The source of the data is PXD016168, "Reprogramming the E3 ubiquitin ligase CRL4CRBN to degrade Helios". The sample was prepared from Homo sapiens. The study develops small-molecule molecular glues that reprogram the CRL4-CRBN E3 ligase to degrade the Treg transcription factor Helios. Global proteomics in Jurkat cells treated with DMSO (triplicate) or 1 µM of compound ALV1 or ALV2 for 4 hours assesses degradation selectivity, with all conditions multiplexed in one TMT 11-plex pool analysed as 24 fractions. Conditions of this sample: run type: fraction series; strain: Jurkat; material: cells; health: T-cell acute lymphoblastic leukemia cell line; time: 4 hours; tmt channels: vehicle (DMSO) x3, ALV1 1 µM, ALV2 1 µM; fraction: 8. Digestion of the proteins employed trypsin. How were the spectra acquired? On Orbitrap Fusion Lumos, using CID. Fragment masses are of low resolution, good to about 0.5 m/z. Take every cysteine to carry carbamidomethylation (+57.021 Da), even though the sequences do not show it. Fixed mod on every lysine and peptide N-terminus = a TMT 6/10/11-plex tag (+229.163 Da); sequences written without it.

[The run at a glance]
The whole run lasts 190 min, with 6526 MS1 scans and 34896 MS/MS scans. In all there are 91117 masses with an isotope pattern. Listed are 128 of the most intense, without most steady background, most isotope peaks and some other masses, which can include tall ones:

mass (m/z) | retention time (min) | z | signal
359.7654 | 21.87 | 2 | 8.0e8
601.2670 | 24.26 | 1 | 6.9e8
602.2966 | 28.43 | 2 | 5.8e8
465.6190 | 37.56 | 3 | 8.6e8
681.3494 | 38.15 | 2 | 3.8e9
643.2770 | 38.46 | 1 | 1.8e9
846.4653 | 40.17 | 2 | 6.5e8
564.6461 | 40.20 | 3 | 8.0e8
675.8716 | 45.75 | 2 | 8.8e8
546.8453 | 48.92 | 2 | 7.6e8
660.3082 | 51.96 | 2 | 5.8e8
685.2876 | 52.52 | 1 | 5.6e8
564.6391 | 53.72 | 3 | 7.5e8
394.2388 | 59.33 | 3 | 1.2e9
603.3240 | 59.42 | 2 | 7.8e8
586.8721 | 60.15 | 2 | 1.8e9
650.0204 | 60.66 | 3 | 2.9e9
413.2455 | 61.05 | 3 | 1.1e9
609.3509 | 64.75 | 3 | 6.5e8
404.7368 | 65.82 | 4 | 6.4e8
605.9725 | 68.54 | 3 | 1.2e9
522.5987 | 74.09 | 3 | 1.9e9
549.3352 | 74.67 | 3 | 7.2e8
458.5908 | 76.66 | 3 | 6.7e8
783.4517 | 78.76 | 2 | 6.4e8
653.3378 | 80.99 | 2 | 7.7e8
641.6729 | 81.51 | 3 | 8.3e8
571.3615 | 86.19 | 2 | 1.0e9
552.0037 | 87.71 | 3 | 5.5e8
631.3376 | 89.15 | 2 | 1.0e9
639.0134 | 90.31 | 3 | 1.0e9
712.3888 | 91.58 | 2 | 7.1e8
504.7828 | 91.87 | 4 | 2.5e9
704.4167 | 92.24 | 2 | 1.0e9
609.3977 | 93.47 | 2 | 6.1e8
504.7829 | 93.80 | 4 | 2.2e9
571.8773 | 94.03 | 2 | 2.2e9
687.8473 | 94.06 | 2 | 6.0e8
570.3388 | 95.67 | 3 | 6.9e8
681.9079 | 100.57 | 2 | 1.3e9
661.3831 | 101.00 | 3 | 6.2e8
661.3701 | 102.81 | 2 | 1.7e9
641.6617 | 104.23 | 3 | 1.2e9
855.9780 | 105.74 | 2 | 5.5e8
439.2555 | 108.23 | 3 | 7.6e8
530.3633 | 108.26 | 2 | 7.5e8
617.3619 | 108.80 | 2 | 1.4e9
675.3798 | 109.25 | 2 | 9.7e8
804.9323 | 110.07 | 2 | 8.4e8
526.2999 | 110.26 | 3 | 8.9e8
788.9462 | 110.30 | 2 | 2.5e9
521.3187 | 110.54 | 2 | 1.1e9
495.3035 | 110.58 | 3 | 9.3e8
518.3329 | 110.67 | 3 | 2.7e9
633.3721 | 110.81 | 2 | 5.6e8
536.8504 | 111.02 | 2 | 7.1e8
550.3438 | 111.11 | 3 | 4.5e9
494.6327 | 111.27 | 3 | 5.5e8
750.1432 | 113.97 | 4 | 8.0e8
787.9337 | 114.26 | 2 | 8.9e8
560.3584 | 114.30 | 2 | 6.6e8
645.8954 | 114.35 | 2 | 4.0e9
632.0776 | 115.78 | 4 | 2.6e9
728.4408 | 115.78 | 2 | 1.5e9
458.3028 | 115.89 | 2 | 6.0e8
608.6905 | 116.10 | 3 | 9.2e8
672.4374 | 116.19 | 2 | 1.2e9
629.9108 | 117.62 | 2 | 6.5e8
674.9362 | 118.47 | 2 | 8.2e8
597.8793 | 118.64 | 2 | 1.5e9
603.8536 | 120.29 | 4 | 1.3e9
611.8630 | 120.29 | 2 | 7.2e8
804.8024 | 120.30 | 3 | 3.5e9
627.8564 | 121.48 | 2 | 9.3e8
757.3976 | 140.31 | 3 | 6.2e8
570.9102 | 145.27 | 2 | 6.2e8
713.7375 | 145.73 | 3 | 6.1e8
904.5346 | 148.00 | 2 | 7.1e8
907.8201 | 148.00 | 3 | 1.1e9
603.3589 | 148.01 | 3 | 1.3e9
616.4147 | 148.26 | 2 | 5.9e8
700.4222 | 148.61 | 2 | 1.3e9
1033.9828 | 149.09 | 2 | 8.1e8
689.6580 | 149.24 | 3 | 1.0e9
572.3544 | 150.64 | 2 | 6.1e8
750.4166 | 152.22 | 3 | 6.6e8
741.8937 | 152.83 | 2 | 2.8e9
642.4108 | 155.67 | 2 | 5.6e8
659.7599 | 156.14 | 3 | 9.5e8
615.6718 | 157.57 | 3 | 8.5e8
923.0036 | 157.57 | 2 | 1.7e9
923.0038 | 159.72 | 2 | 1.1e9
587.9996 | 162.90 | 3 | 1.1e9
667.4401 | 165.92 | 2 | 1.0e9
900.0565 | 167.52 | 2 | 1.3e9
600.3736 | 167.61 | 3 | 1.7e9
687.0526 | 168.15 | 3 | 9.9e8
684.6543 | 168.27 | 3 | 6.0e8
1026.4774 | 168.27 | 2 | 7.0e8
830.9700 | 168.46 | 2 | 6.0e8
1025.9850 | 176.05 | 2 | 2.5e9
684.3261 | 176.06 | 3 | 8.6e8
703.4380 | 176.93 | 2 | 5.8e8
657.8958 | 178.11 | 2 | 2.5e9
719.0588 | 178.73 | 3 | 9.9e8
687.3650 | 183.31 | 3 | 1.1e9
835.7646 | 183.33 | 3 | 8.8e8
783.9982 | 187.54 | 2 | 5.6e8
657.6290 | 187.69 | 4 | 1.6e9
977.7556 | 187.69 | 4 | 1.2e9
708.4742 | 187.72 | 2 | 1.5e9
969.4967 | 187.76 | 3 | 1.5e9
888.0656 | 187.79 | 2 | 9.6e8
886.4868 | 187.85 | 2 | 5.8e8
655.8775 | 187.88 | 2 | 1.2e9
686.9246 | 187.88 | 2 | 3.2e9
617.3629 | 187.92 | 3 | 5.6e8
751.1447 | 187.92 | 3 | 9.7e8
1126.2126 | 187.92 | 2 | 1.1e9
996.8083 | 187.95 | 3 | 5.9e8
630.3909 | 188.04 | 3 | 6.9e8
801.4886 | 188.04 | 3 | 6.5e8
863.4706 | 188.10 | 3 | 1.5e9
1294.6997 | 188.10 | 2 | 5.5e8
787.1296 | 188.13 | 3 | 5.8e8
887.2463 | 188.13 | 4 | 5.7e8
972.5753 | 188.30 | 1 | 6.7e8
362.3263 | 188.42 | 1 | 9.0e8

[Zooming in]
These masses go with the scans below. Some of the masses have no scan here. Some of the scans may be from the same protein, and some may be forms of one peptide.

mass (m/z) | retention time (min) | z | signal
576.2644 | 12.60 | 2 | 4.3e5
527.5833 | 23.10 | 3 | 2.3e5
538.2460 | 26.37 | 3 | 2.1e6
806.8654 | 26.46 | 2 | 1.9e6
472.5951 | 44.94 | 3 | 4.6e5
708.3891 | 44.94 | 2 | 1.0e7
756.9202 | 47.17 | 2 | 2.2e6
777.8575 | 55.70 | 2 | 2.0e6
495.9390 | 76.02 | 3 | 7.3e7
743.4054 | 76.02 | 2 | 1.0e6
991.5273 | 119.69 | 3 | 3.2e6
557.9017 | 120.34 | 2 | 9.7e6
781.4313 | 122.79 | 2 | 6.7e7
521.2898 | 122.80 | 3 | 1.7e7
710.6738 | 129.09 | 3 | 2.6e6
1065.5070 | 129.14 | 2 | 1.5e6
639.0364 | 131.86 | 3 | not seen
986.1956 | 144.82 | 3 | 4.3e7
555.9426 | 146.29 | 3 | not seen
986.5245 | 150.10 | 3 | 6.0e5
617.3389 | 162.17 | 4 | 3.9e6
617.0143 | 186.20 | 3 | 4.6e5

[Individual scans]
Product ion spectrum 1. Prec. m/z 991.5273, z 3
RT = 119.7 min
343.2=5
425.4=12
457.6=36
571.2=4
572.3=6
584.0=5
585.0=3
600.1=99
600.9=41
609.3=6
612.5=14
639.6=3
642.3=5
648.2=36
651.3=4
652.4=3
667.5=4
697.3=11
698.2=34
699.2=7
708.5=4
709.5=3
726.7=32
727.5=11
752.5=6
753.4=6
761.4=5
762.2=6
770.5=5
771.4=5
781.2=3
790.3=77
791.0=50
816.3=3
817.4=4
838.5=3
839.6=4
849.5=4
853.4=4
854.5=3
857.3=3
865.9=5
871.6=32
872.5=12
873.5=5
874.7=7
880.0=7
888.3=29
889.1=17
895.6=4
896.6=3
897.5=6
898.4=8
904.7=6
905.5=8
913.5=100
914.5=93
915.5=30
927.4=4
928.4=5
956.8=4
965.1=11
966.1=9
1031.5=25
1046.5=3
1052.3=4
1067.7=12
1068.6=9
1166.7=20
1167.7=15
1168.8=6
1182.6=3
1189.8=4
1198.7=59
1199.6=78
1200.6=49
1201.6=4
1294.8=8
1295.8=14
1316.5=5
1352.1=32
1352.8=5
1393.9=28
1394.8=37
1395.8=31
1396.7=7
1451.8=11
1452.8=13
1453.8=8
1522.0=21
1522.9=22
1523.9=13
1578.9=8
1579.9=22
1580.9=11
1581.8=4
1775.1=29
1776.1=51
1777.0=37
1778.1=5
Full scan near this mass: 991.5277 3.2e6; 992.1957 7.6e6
Annotation: y3 = 343.2; y5 = 572.3; y7 = 816.3; y8 = 913.5; y11 = 1198.7; y11 2+ = 600.1; y13 = 1394.8; y14 = 1451.8; y14 2+ = 726.7; y15 = 1579.9; b7 = 770.5; b8 = 871.6; b10 = 1067.7; b12 2+ = 612.5; b13 = 1294.8; b14 = 1393.9; b15 = 1522.0; b15 2+ = 761.4; b16 = 1578.9; b17 2+ = 838.5; b18 = 1775.1; b18 2+ = 888.3; b20 2+ = 965.1; b16 2+ or y15 2+ = 790.3; b8 13C = 872.5; b10 13C = 1068.6; y13 13C = 1395.8; b15 13C = 1522.9; y15 13C = 1580.9
Possible sequences:
1) AVQGGGATPVVGAVQGPVPGMPPM[Oxidation]TQAPR 0.98

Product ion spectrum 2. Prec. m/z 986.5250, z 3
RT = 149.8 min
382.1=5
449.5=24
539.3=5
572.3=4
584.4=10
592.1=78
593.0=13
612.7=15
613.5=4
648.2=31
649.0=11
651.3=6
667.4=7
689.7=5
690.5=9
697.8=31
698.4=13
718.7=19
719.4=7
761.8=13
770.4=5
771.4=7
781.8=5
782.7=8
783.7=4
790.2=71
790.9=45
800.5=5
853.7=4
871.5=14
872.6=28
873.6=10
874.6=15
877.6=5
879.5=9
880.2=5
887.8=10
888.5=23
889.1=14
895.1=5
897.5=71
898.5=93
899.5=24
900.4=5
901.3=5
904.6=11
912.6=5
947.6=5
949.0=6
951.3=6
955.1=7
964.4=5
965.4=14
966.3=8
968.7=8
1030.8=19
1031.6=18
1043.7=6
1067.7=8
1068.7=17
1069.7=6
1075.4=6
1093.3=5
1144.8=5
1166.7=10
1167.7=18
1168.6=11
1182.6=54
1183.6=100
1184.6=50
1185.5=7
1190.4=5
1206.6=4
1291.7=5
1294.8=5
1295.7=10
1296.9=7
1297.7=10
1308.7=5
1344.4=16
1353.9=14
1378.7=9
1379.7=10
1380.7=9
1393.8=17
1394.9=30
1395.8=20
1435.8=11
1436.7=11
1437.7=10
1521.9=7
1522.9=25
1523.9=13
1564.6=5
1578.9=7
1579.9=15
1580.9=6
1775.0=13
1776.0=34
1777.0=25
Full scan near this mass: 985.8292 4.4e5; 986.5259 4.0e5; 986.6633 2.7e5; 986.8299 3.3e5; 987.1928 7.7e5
Relative to scan 1, the neutral mass is about 15.01 Da lighter. Shared peaks include that scan's b18 2+ and y5. Moved by the same mass, divided by the ion's charge: that scan's y11 2+ to 592.1.
Annotation: y5 = 572.3; y7 = 800.5; y8 = 897.5; y8 2+ = 449.5; y11 = 1182.6; y11 2+ = 592.1; y13 = 1378.7; y14 = 1435.8; y14 2+ = 718.7; y15 2+ = 782.7; y21 2+ = 1043.7; b7 = 771.4; b8 = 872.6; b10 = 1068.7; b11 = 1167.7; b11 2+ = 584.4; b13 = 1295.7; b14 = 1394.9; b14 2+ = 697.8; b15 = 1522.9; b16 = 1579.9; b16 2+ = 790.2; b18 = 1776.0; b18 2+ = 888.5; y8-H2O or b18-H2O 2+ = 879.5; b8 13C = 873.6; b10 13C = 1069.7; b11 13C = 1168.6; b13 13C = 1296.9; b14 13C = 1395.8; y14 13C = 1436.7; b15 13C = 1523.9; b16 13C = 1580.9; b18 13C = 1777.0
Possible sequences:
1) AVQ[Deamidated]GGGATPVVGAVQGPVPGMPPMTQAPR 0.55
2) AVQGGGATPVVGAVQ[Deamidated]GPVPGMPPMTQAPR 0.15
Localization is not certain.

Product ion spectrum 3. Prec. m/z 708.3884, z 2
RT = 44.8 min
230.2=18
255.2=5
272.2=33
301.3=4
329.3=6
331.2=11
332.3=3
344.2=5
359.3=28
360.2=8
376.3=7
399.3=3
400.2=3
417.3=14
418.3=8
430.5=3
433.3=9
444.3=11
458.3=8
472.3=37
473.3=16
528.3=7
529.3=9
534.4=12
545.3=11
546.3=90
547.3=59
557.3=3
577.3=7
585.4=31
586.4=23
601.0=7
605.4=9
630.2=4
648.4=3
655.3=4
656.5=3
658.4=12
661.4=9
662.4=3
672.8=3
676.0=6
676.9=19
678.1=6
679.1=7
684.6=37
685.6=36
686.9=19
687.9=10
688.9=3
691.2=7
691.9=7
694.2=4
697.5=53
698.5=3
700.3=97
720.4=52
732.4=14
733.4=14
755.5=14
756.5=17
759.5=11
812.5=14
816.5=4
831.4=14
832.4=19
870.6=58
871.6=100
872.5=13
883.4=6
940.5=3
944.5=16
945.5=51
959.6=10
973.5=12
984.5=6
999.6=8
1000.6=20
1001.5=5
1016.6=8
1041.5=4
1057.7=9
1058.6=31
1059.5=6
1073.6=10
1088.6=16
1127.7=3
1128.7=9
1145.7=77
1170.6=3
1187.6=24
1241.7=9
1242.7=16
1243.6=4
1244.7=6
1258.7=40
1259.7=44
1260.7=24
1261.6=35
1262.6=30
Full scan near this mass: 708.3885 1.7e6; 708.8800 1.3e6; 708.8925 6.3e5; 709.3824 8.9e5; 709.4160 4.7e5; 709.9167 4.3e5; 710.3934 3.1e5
Annotation: y3 = 417.3; y4 = 546.3; y5 = 661.4; y6 = 732.4; y7 = 831.4; y8 = 944.5; y9 = 1057.7; b1 = 359.3; b2 = 472.3; b3 = 585.4; b4 = 684.6; b5 = 755.5; b6 = 870.6; b7 = 999.6; b8 = 1127.7; b9 = 1241.7; y2-NH3 = 272.2; y3-H2O = 399.3; y4-H2O = 528.3; a1 = 331.2; a2 = 444.3; y4-NH3 or y9 2+ = 529.3; b1 13C = 360.2; y5 13C = 662.4
Possible sequences:
1) EILVADEQNR 0.99

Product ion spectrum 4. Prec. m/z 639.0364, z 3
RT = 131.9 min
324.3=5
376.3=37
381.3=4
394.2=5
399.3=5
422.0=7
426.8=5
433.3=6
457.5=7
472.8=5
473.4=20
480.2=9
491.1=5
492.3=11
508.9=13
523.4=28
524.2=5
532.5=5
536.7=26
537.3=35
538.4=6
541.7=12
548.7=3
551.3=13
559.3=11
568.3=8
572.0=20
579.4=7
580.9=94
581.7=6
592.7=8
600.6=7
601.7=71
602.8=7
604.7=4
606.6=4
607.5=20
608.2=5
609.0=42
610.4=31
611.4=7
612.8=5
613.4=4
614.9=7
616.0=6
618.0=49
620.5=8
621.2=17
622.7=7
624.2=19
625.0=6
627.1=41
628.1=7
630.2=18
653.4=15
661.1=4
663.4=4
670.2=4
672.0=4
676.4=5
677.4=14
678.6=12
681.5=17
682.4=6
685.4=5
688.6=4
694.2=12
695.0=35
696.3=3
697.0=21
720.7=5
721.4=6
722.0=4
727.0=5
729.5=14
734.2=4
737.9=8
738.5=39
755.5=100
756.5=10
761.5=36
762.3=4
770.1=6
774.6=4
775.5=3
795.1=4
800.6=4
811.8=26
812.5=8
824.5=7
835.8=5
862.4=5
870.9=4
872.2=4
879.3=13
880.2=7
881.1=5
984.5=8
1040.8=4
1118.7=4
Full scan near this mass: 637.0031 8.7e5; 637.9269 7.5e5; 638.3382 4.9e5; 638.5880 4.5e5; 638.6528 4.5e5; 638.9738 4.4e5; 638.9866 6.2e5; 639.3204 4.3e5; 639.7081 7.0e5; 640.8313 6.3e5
Annotation: y1 = 376.3; y2 = 523.4; y3 = 610.4; y4 = 681.5; y9 2+ = 580.9; b3 = 559.3; b5 = 755.5; b10 2+ = 618.0; b11 2+ = 653.4; b12 2+ = 697.0; y9-H2O 2+ = 572.0; b10-H2O 2+ = 609.0; b13-H2O 2+ = 761.5; y2 13C = 524.2; y3 13C = 611.4; y4 13C = 682.4; b5 13C = 756.5
Possible sequences:
1) ETVPVPPEGVASFK 0.99

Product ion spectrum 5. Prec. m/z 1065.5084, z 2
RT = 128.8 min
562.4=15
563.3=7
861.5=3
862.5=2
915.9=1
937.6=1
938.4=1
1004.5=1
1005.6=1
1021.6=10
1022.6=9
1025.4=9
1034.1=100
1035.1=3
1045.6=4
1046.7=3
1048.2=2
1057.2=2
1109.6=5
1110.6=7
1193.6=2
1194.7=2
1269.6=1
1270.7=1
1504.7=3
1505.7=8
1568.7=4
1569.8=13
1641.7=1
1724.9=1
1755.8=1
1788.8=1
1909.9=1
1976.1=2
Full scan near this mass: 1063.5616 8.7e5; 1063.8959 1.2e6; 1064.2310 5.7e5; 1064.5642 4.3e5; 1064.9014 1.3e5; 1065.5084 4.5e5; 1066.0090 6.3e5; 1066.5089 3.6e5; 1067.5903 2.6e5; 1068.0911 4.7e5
Annotation: y2 = 562.4; y5 = 861.5; y6 = 1021.6; y8 = 1193.6; b6 = 937.6; b8 = 1109.6; b9 = 1269.6; b12 = 1568.7; y6-NH3 = 1004.5; y2 13C = 563.3; y5 13C = 862.5
Possible sequences:
1) LFGNM[Oxidation]EGDCPSDWK 0.90

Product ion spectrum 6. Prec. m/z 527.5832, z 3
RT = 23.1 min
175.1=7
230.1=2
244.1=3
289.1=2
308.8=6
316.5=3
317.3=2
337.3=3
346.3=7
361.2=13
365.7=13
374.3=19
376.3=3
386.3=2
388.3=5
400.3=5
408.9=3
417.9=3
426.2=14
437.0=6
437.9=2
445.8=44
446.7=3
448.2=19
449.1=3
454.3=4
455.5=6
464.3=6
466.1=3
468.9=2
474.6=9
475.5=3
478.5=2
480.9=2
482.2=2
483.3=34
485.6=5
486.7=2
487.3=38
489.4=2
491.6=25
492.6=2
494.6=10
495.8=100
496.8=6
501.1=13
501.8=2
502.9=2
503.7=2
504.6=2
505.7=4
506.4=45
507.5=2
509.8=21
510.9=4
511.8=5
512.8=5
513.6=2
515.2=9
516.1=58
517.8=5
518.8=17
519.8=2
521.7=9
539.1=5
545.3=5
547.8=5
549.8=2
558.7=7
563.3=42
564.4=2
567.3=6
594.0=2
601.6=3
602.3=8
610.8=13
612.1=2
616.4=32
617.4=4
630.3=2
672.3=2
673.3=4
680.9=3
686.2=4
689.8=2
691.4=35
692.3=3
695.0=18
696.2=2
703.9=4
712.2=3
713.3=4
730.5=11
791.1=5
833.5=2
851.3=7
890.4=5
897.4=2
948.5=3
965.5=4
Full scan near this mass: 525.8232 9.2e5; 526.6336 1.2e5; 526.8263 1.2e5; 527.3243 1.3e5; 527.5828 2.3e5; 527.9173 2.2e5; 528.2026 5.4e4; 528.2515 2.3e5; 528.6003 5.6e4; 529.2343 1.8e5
Annotation: y1 = 175.1; y2 = 361.2; y3 = 448.2; y4 = 563.3; y5 = 691.4; y5 2+ = 346.3; y6 = 851.3; y6 2+ = 426.2; y7 = 965.5; y7 2+ = 483.3; y8 2+ = 547.8; b2 = 388.3; b3 = 487.3; b4 = 616.4; b5 = 730.5; b5 2+ = 365.7; b6 = 890.4; b6 2+ = 445.8; b7 2+ = 509.8; b9 2+ = 610.8; b10-H2O 2+ = 695.0; parent-H2O 3+ = 521.7; y3 13C = 449.1; y4 13C = 564.4; b4 13C = 617.4; y5 13C = 692.3
Possible sequences:
1) SAVENCQDSWR 0.99

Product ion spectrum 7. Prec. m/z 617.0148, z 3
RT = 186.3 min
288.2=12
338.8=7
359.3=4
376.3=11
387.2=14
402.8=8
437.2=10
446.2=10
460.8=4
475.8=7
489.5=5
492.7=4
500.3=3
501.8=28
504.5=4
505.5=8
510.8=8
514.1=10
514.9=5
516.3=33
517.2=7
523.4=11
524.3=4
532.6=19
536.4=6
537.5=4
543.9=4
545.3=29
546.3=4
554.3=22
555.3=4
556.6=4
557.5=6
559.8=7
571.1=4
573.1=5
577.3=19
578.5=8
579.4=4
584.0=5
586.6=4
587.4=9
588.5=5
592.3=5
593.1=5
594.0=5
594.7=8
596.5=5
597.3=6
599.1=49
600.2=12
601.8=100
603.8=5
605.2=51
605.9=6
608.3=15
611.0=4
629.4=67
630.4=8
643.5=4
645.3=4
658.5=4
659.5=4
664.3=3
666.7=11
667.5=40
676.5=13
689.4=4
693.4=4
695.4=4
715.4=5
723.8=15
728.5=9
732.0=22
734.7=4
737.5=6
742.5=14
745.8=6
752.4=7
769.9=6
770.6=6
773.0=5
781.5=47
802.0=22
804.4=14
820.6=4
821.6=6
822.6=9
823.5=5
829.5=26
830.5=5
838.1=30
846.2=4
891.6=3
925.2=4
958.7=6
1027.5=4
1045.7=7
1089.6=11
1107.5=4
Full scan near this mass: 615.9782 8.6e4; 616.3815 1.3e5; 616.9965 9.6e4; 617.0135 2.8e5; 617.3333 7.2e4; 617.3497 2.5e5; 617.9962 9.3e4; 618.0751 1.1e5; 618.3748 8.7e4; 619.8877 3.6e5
Annotation: y2 = 288.2; y3 = 387.2; y4 = 516.3; y5 = 629.4; y6 = 742.5; y7 = 829.5; y9 2+ = 523.4; y10 2+ = 587.4; b1 = 359.3; b3 = 577.3; b4 = 676.5; b5 = 804.4; b6 = 891.6; b7 2+ = 510.8; b8 = 1107.5; b8 2+ = 554.3; b10 2+ = 667.5; b11 2+ = 732.0; b12 2+ = 781.5; b13 2+ = 838.1; b7-H2O 2+ = 501.8; b8-H2O 2+ = 545.3; b9-H2O 2+ = 601.8; y4 13C = 517.2; b3 13C = 578.5; y5 13C = 630.4; y7 13C = 830.5
Possible sequences:
1) EAFVQSESIIEVLR 0.99

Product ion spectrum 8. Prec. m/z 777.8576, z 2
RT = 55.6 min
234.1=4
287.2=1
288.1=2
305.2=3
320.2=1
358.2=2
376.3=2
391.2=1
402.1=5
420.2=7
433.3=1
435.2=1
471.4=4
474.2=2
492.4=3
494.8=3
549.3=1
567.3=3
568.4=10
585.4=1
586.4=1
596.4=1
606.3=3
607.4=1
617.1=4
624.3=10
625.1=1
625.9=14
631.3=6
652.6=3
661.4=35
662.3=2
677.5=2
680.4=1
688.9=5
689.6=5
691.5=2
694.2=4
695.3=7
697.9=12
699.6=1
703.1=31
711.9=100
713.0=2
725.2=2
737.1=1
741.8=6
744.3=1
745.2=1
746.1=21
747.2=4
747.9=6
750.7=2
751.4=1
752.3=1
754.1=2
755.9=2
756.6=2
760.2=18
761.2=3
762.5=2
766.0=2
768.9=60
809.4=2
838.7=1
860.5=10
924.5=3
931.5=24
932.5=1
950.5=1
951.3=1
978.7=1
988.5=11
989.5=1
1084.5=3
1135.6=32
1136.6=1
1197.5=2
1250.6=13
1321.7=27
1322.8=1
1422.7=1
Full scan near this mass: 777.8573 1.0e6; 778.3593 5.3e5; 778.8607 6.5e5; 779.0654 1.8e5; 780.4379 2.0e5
Annotation: y2 = 234.1; y3 = 305.2; y4 = 420.2; y5 = 567.3; y6 = 624.3; y7 = 695.3; y9 = 924.5; y10 = 1084.5; b1 = 358.2; b2 = 471.4; b3 = 631.3; b5 = 860.5; b6 = 931.5; b7 = 988.5; b8 = 1135.6; b9 = 1250.6; b10 = 1321.7; y4-H2O = 402.1; y6-H2O = 606.3; parent-H2O 2+ = 768.9; y6-H2O 13C = 607.4; y6 13C = 625.1; b6 13C = 932.5; b7 13C = 989.5; b8 13C = 1136.6; b10 13C = 1322.8
Possible sequences:
1) QLCDNAGFDATN 0.99

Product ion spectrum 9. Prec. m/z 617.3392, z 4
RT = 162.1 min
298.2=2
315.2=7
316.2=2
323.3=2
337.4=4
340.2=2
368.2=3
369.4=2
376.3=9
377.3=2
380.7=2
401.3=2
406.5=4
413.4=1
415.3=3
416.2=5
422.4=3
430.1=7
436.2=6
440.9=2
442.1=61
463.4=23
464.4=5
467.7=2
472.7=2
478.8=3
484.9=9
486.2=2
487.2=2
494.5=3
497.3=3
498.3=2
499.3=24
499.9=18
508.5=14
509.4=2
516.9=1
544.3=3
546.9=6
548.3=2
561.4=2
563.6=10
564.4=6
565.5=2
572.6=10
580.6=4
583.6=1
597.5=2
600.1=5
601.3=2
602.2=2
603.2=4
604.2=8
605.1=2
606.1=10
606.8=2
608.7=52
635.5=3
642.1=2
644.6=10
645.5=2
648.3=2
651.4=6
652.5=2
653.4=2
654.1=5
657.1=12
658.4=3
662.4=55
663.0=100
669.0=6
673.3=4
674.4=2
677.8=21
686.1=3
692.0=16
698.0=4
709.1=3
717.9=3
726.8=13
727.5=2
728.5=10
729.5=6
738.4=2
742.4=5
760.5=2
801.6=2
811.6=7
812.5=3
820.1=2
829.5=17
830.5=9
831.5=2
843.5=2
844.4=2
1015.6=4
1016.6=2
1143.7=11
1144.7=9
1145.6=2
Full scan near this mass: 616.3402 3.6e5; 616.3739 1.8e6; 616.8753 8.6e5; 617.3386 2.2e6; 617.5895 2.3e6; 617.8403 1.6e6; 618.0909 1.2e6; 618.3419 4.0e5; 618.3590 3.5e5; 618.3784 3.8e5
Annotation: none made
Possible sequences: unassigned

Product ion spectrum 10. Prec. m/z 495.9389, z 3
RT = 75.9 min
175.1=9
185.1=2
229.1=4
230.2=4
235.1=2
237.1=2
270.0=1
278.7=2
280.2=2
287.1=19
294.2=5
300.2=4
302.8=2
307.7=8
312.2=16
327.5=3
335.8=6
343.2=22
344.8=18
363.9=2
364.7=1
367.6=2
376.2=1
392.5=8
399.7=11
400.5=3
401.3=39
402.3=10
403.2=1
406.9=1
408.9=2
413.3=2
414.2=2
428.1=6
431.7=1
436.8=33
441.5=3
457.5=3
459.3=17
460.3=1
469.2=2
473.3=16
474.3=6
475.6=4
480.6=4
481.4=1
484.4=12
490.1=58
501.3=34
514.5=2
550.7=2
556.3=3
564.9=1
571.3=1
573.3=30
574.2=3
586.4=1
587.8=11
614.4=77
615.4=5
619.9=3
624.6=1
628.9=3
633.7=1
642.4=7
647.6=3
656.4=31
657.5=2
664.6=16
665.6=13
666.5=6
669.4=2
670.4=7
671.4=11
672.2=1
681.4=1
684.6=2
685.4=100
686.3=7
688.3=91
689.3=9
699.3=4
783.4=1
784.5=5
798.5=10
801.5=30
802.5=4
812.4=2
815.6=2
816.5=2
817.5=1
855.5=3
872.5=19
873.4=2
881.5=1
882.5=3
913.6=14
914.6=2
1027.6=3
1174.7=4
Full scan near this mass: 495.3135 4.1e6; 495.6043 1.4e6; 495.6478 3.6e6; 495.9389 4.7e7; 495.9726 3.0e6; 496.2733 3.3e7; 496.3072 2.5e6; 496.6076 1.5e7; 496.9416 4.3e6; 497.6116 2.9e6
Annotation: y1 = 175.1; y2 = 312.2; y3 = 459.3; y4 = 573.3; y4 2+ = 287.1; y5 = 688.3; y5 2+ = 344.8; y6 = 801.5; y6 2+ = 401.3; y7 = 872.5; y7 2+ = 436.8; b3 = 501.3; b4 = 614.4; b5 = 685.4; b5 2+ = 343.2; b6 = 798.5; b6 2+ = 399.7; b7 = 913.6; b7 2+ = 457.5; b8 = 1027.6; b9 = 1174.7; b9 2+ = 587.8; b10 2+ = 656.4; y2-H2O = 294.2; y4-NH3 = 556.3; y5-H2O = 670.4; y5-NH3 = 671.4; y7-NH3 = 855.5; a3 = 473.3; parent-H2O 3+ = 490.1; y3 13C = 460.3; y4 13C = 574.2; b4 13C = 615.4; y5-NH3 13C = 672.2; b5 13C = 686.3; y5 13C = 689.3; y6 13C = 802.5; y7 13C = 873.4; b7 13C = 914.6
Possible sequences:
1) DGVLALDNFHR 0.99

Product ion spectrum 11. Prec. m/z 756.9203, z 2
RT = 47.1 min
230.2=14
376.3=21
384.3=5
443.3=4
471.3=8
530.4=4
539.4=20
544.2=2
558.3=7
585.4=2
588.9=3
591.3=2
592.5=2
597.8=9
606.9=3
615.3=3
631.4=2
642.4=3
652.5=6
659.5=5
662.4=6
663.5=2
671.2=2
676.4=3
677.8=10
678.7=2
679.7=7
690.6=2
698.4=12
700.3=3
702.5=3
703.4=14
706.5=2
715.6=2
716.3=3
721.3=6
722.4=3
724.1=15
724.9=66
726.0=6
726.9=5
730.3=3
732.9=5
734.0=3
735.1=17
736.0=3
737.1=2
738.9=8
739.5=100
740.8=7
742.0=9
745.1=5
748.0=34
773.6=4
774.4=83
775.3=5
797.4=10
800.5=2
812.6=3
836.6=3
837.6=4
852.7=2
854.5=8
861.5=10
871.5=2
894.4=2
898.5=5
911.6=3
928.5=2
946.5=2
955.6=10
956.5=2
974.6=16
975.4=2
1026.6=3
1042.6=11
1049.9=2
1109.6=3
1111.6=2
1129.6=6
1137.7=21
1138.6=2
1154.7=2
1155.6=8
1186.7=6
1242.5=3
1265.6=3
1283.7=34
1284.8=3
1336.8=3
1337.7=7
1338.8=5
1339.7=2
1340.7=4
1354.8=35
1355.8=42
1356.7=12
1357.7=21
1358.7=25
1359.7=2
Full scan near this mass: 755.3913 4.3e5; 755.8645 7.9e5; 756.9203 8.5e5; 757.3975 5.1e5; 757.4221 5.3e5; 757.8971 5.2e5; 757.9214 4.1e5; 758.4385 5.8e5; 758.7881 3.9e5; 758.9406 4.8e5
Annotation: y1 = 376.3; y2 = 539.4; y3 = 652.5; y4 = 739.5; y5 = 854.5; y6 = 955.6; y7 = 1042.6; y8 = 1129.6; y9 = 1186.7; b2 = 384.3; b3 = 471.3; b4 = 558.3; b5 = 659.5; b6 = 774.4; b7 = 861.5; b8 = 974.6; b9 = 1137.7; y5-H2O = 836.6; y5-NH3 = 837.6; y8-H2O = 1111.6; a3 = 443.3; a4 = 530.4; a5 = 631.4; a8 = 946.5; a9 = 1109.6; parent-H2O 2+ = 748.0; b6 13C = 775.3; b9 13C = 1138.6
Possible sequences:
1) PGSSTDSLYK 0.99

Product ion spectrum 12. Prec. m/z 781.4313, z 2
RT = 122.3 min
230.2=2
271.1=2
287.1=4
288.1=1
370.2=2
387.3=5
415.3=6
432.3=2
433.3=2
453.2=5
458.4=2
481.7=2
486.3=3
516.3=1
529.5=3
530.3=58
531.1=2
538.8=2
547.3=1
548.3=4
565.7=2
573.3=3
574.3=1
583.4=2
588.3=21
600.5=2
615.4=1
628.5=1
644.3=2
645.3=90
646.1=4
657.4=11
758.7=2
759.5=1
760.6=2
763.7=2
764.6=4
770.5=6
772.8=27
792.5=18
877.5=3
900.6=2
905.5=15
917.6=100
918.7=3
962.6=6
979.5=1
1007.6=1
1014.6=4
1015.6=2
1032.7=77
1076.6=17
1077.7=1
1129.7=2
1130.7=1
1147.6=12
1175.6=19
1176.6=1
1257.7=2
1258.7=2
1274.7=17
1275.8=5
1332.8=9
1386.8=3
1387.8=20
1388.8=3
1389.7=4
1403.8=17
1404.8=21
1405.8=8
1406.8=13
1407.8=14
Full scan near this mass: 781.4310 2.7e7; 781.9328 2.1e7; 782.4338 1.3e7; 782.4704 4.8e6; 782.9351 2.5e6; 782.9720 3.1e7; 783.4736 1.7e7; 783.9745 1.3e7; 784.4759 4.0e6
Annotation: y4 = 486.3; y6 = 657.4; y7 = 770.5; y8 = 917.6; y9 = 1032.7; y10 = 1147.6; b1 = 287.1; b2 = 415.3; b3 = 530.3; b4 = 645.3; b5 = 792.5; b6 = 905.5; b7 = 962.6; b8 = 1076.6; b9 = 1175.6; b10 = 1274.7; b11 = 1387.8; y2-NH3 = 271.1; y3-NH3 = 370.2; y8-NH3 = 900.6; y9-H2O = 1014.6; y10-H2O = 1129.7; y11-NH3 = 1258.7; a5 = 764.6; a6 = 877.5; parent-H2O 2+ = 772.8; y8 13C = 918.7; b8 13C = 1077.7; b9 13C = 1176.6; b11 13C = 1388.8
Possible sequences:
1) GQDDFLGNVVLR 0.99

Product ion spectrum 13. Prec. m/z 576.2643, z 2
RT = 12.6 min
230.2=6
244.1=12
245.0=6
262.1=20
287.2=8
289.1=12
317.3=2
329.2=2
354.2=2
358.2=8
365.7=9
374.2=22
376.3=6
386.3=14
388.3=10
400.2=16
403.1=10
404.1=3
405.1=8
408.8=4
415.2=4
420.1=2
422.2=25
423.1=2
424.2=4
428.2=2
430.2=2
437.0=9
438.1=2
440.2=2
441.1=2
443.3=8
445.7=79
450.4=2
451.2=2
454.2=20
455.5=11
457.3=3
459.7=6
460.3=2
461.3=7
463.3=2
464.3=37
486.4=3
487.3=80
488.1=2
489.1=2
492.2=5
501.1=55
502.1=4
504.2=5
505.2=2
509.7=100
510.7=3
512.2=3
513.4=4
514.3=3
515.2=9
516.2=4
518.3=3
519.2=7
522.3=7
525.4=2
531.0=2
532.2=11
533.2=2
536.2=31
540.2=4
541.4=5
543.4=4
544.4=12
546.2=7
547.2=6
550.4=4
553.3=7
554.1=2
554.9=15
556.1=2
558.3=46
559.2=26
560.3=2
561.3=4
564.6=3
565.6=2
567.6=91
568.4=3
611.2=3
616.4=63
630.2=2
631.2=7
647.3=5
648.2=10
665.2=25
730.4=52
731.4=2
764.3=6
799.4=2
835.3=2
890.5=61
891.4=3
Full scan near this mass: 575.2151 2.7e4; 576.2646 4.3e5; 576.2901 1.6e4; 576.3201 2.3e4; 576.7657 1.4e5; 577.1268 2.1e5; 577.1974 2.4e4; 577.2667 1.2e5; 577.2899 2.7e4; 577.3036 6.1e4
Compared with scan 6, the neutral mass is about 429.21 Da lighter. The peaks in common include that scan's b2, b3, b4, b5 and b6. Shifted by that mass: that scan's y5 to 262.1 (y2 here), y6 to 422.2 (y3 here), y7 to 536.2 (y4 here).
Annotation: y2 = 262.1; y3 = 422.2; y4 = 536.2; y5 = 665.2; y6 = 764.3; y7 = 835.3; b1 = 317.3; b2 = 388.3; b3 = 487.3; b4 = 616.4; b5 = 730.4; b6 = 890.5; y2-H2O = 244.1; y3-NH3 = 405.1; y5-H2O = 647.3; y5-NH3 = 648.2; a1 = 289.1; parent-H2O 2+ = 567.6; y3 13C = 423.1; b3 13C = 488.1; b5 13C = 731.4; b6 13C = 891.4
Possible sequences:
1) SAVENCQD 0.99

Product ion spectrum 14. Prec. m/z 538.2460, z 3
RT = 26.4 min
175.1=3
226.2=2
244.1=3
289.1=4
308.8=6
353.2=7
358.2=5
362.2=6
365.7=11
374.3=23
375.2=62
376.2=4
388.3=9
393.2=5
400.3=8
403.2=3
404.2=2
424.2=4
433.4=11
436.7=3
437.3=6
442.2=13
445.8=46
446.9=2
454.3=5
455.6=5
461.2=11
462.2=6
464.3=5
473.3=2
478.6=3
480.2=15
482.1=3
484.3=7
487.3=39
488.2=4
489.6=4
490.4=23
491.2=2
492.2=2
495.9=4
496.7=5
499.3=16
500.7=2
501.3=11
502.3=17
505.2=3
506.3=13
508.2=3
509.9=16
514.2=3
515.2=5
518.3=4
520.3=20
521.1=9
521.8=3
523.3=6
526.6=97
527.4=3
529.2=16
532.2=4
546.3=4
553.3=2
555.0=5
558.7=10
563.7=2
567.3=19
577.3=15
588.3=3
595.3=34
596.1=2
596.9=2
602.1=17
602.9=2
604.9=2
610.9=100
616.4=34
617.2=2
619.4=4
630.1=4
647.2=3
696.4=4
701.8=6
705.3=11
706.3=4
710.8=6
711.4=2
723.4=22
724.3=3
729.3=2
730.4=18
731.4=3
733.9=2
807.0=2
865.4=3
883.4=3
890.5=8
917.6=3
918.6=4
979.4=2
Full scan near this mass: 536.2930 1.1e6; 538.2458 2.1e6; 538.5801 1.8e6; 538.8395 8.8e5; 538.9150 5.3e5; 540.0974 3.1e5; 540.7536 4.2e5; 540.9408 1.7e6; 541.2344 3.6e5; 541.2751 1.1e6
Against scan 6, this peptide measures about 31.99 Da heavier. Shared peaks include that scan's b4, b5, b5 2+, b6, b6 2+, b7 2+, b9 2+ and y1. Shifted by that mass, divided by the ion's charge: that scan's y2 to 393.2, y3 to 480.2, y4 to 595.3, y5 to 723.4, y5 2+ to 362.2.
Annotation: y1 = 175.1; y2 = 393.2; y3 = 480.2; y4 = 595.3; y5 = 723.4; y5 2+ = 362.2; y6 = 883.4; y6 2+ = 442.2; y7 2+ = 499.3; y8 2+ = 563.7; b2 = 388.3; b3 = 487.3; b4 = 616.4; b5 = 730.4; b5 2+ = 365.7; b6 = 890.5; b6 2+ = 445.8; b7 2+ = 509.9; b8 2+ = 567.3; b9 2+ = 610.9; y2-H2O = 375.2; y4-H2O = 577.3; y5-H2O = 705.3; y6-H2O 2+ = 433.4; y7-H2O 2+ = 490.4; b3 13C = 488.2; y4 13C = 596.1; b4 13C = 617.2; y5 13C = 724.3; b5 13C = 731.4
Possible sequences:
1) SAVENCQDSW[Dioxidation]R 0.90

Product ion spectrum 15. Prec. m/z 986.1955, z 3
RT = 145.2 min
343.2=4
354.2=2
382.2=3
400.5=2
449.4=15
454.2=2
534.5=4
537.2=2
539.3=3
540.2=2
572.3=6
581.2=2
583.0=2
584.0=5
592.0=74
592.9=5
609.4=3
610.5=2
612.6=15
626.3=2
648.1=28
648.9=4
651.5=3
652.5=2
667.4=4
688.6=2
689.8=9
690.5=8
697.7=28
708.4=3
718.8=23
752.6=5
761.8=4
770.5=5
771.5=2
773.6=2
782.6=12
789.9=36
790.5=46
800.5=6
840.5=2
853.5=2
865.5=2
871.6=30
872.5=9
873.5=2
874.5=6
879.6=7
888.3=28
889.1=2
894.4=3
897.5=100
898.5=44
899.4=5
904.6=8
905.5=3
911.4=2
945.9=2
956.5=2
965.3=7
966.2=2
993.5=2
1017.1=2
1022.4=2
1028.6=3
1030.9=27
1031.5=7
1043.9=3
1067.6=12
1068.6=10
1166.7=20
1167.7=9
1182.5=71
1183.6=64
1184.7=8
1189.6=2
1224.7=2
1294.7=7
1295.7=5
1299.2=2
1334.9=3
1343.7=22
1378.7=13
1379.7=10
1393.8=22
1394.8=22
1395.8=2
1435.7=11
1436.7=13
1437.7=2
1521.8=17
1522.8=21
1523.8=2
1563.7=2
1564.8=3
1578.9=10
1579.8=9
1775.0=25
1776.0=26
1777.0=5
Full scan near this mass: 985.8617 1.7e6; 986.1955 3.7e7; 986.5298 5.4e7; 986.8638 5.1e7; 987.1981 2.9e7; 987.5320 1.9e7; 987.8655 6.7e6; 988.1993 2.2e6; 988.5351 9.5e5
Against scan 1, this peptide measures about 16.00 Da lighter. Shared peaks include scan 1's b13, b14, b15, b16, b18, b18 2+, y3 and y5. Shifted by that mass, divided by the ion's charge: scan 1's y7 to 800.5, y8 to 897.5, y11 to 1182.5, y11 2+ to 592.0, y13 to 1378.7.
Annotation: y3 = 343.2; y5 = 572.3; y7 = 800.5; y8 = 897.5; y8 2+ = 449.4; y9 = 1028.6; y11 = 1182.5; y11 2+ = 592.0; y13 = 1378.7; y13 2+ = 689.8; y14 = 1435.7; y14 2+ = 718.8; y15 = 1563.7; y15 2+ = 782.6; b7 = 770.5; b8 = 871.6; b10 = 1067.6; b11 = 1166.7; b12 2+ = 612.6; b13 = 1294.7; b13 2+ = 648.1; b14 = 1393.8; b14 2+ = 697.7; b15 = 1521.8; b16 = 1578.9; b16 2+ = 789.9; b18 = 1775.0; b18 2+ = 888.3; b21 2+ = 1030.9; y4-NH3 = 454.2; b2-H2O = 382.2; b14-H2O 2+ = 688.6; b7 13C = 771.5; b8 13C = 872.5; y8 13C = 898.5; b10 13C = 1068.6; b11 13C = 1167.7; y11 13C = 1183.6; b13 13C = 1295.7; y13 13C = 1379.7; b14 13C = 1394.8; b16 13C = 1579.8; b18 13C = 1776.0
Possible sequences:
1) AVQGGGATPVVGAVQGPVPGMPPMTQAPR 0.99

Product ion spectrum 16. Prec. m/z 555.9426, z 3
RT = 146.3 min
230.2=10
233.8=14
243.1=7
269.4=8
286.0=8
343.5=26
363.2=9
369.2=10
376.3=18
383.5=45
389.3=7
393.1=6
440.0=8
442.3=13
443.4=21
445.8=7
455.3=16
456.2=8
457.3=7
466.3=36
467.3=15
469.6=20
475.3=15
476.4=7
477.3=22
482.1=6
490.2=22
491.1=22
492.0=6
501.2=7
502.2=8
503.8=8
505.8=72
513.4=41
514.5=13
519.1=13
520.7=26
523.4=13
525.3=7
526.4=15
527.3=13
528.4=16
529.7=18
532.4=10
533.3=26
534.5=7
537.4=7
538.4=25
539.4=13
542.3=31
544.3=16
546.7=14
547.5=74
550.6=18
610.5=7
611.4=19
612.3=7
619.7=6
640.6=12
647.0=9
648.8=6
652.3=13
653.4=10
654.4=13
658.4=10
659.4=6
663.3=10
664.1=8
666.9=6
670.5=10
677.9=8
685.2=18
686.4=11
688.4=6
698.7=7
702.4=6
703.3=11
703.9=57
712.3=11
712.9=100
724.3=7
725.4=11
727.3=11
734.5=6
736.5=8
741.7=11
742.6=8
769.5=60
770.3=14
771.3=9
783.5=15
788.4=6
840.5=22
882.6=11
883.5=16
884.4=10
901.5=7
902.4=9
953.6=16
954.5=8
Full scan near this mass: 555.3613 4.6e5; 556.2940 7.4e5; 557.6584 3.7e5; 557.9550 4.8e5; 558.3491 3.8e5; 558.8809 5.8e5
Annotation: none made
Possible sequences: no peptide assigned

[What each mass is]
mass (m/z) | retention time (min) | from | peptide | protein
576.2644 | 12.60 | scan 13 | SAVENCQD | PGD
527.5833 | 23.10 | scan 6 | SAVENCQDSWR | PGD
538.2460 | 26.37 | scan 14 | SAVENCQDSW[Dioxidation]R | PGD
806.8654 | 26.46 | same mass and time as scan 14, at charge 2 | SAVENCQDSW[Dioxidation]R | PGD
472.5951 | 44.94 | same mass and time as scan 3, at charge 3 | EILVADEQNR | TRIM56
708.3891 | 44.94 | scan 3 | EILVADEQNR | TRIM56
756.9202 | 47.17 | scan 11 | PGSSTDSLYK | TMEM131
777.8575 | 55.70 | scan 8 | QLCDNAGFDATN | CCT7
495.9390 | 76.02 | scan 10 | DGVLALDNFHR | UNC13D
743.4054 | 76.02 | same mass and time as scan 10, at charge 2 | DGVLALDNFHR | UNC13D
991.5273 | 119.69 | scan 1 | AVQGGGATPVVGAVQGPVPGMPPM[Oxidation]TQAPR | SNRPA
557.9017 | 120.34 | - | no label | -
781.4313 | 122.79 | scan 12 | GQDDFLGNVVLR | UNC13D
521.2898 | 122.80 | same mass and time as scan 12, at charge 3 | GQDDFLGNVVLR | UNC13D
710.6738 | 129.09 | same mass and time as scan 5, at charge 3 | LFGNM[Oxidation]EGDCPSDWK | TFRC
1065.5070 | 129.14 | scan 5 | LFGNM[Oxidation]EGDCPSDWK | TFRC
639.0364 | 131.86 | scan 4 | ETVPVPPEGVASFK | TRIM56
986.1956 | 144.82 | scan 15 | AVQGGGATPVVGAVQGPVPGMPPMTQAPR | SNRPA
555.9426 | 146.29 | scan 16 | no label | -
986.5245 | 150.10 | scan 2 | AVQ[Deamidated]GGGATPVVGAVQGPVPGMPPMTQAPR (uncertain) | SNRPA, if the peptide is right
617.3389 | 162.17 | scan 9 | no label | -
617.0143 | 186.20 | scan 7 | EAFVQSESIIEVLR | TMEM131

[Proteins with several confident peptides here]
- Scans 3 and 4: 2 peptides of E3 ubiquitin-protein ligase TRIM56 (TRIM56, Q9BRZ2). These scans cover residues 61-74 and 520-529 of its 755 residues.
- Scans 6, 13 and 14: 2 peptides of 6-phosphogluconate dehydrogenase, decarboxylating (PGD, P52209). These scans cover residues 397-407 of its 483 residues.
- Scans 7 and 11: 2 peptides of Transmembrane protein 131 (TMEM131, Q92545). These scans cover residues 62-75 and 1572-1581 of its 1883 residues.
- Scans 10 and 12: 2 peptides of Protein unc-13 homolog D (UNC13D, Q70J99). These scans cover residues 238-249 and 577-587 of its 1090 residues.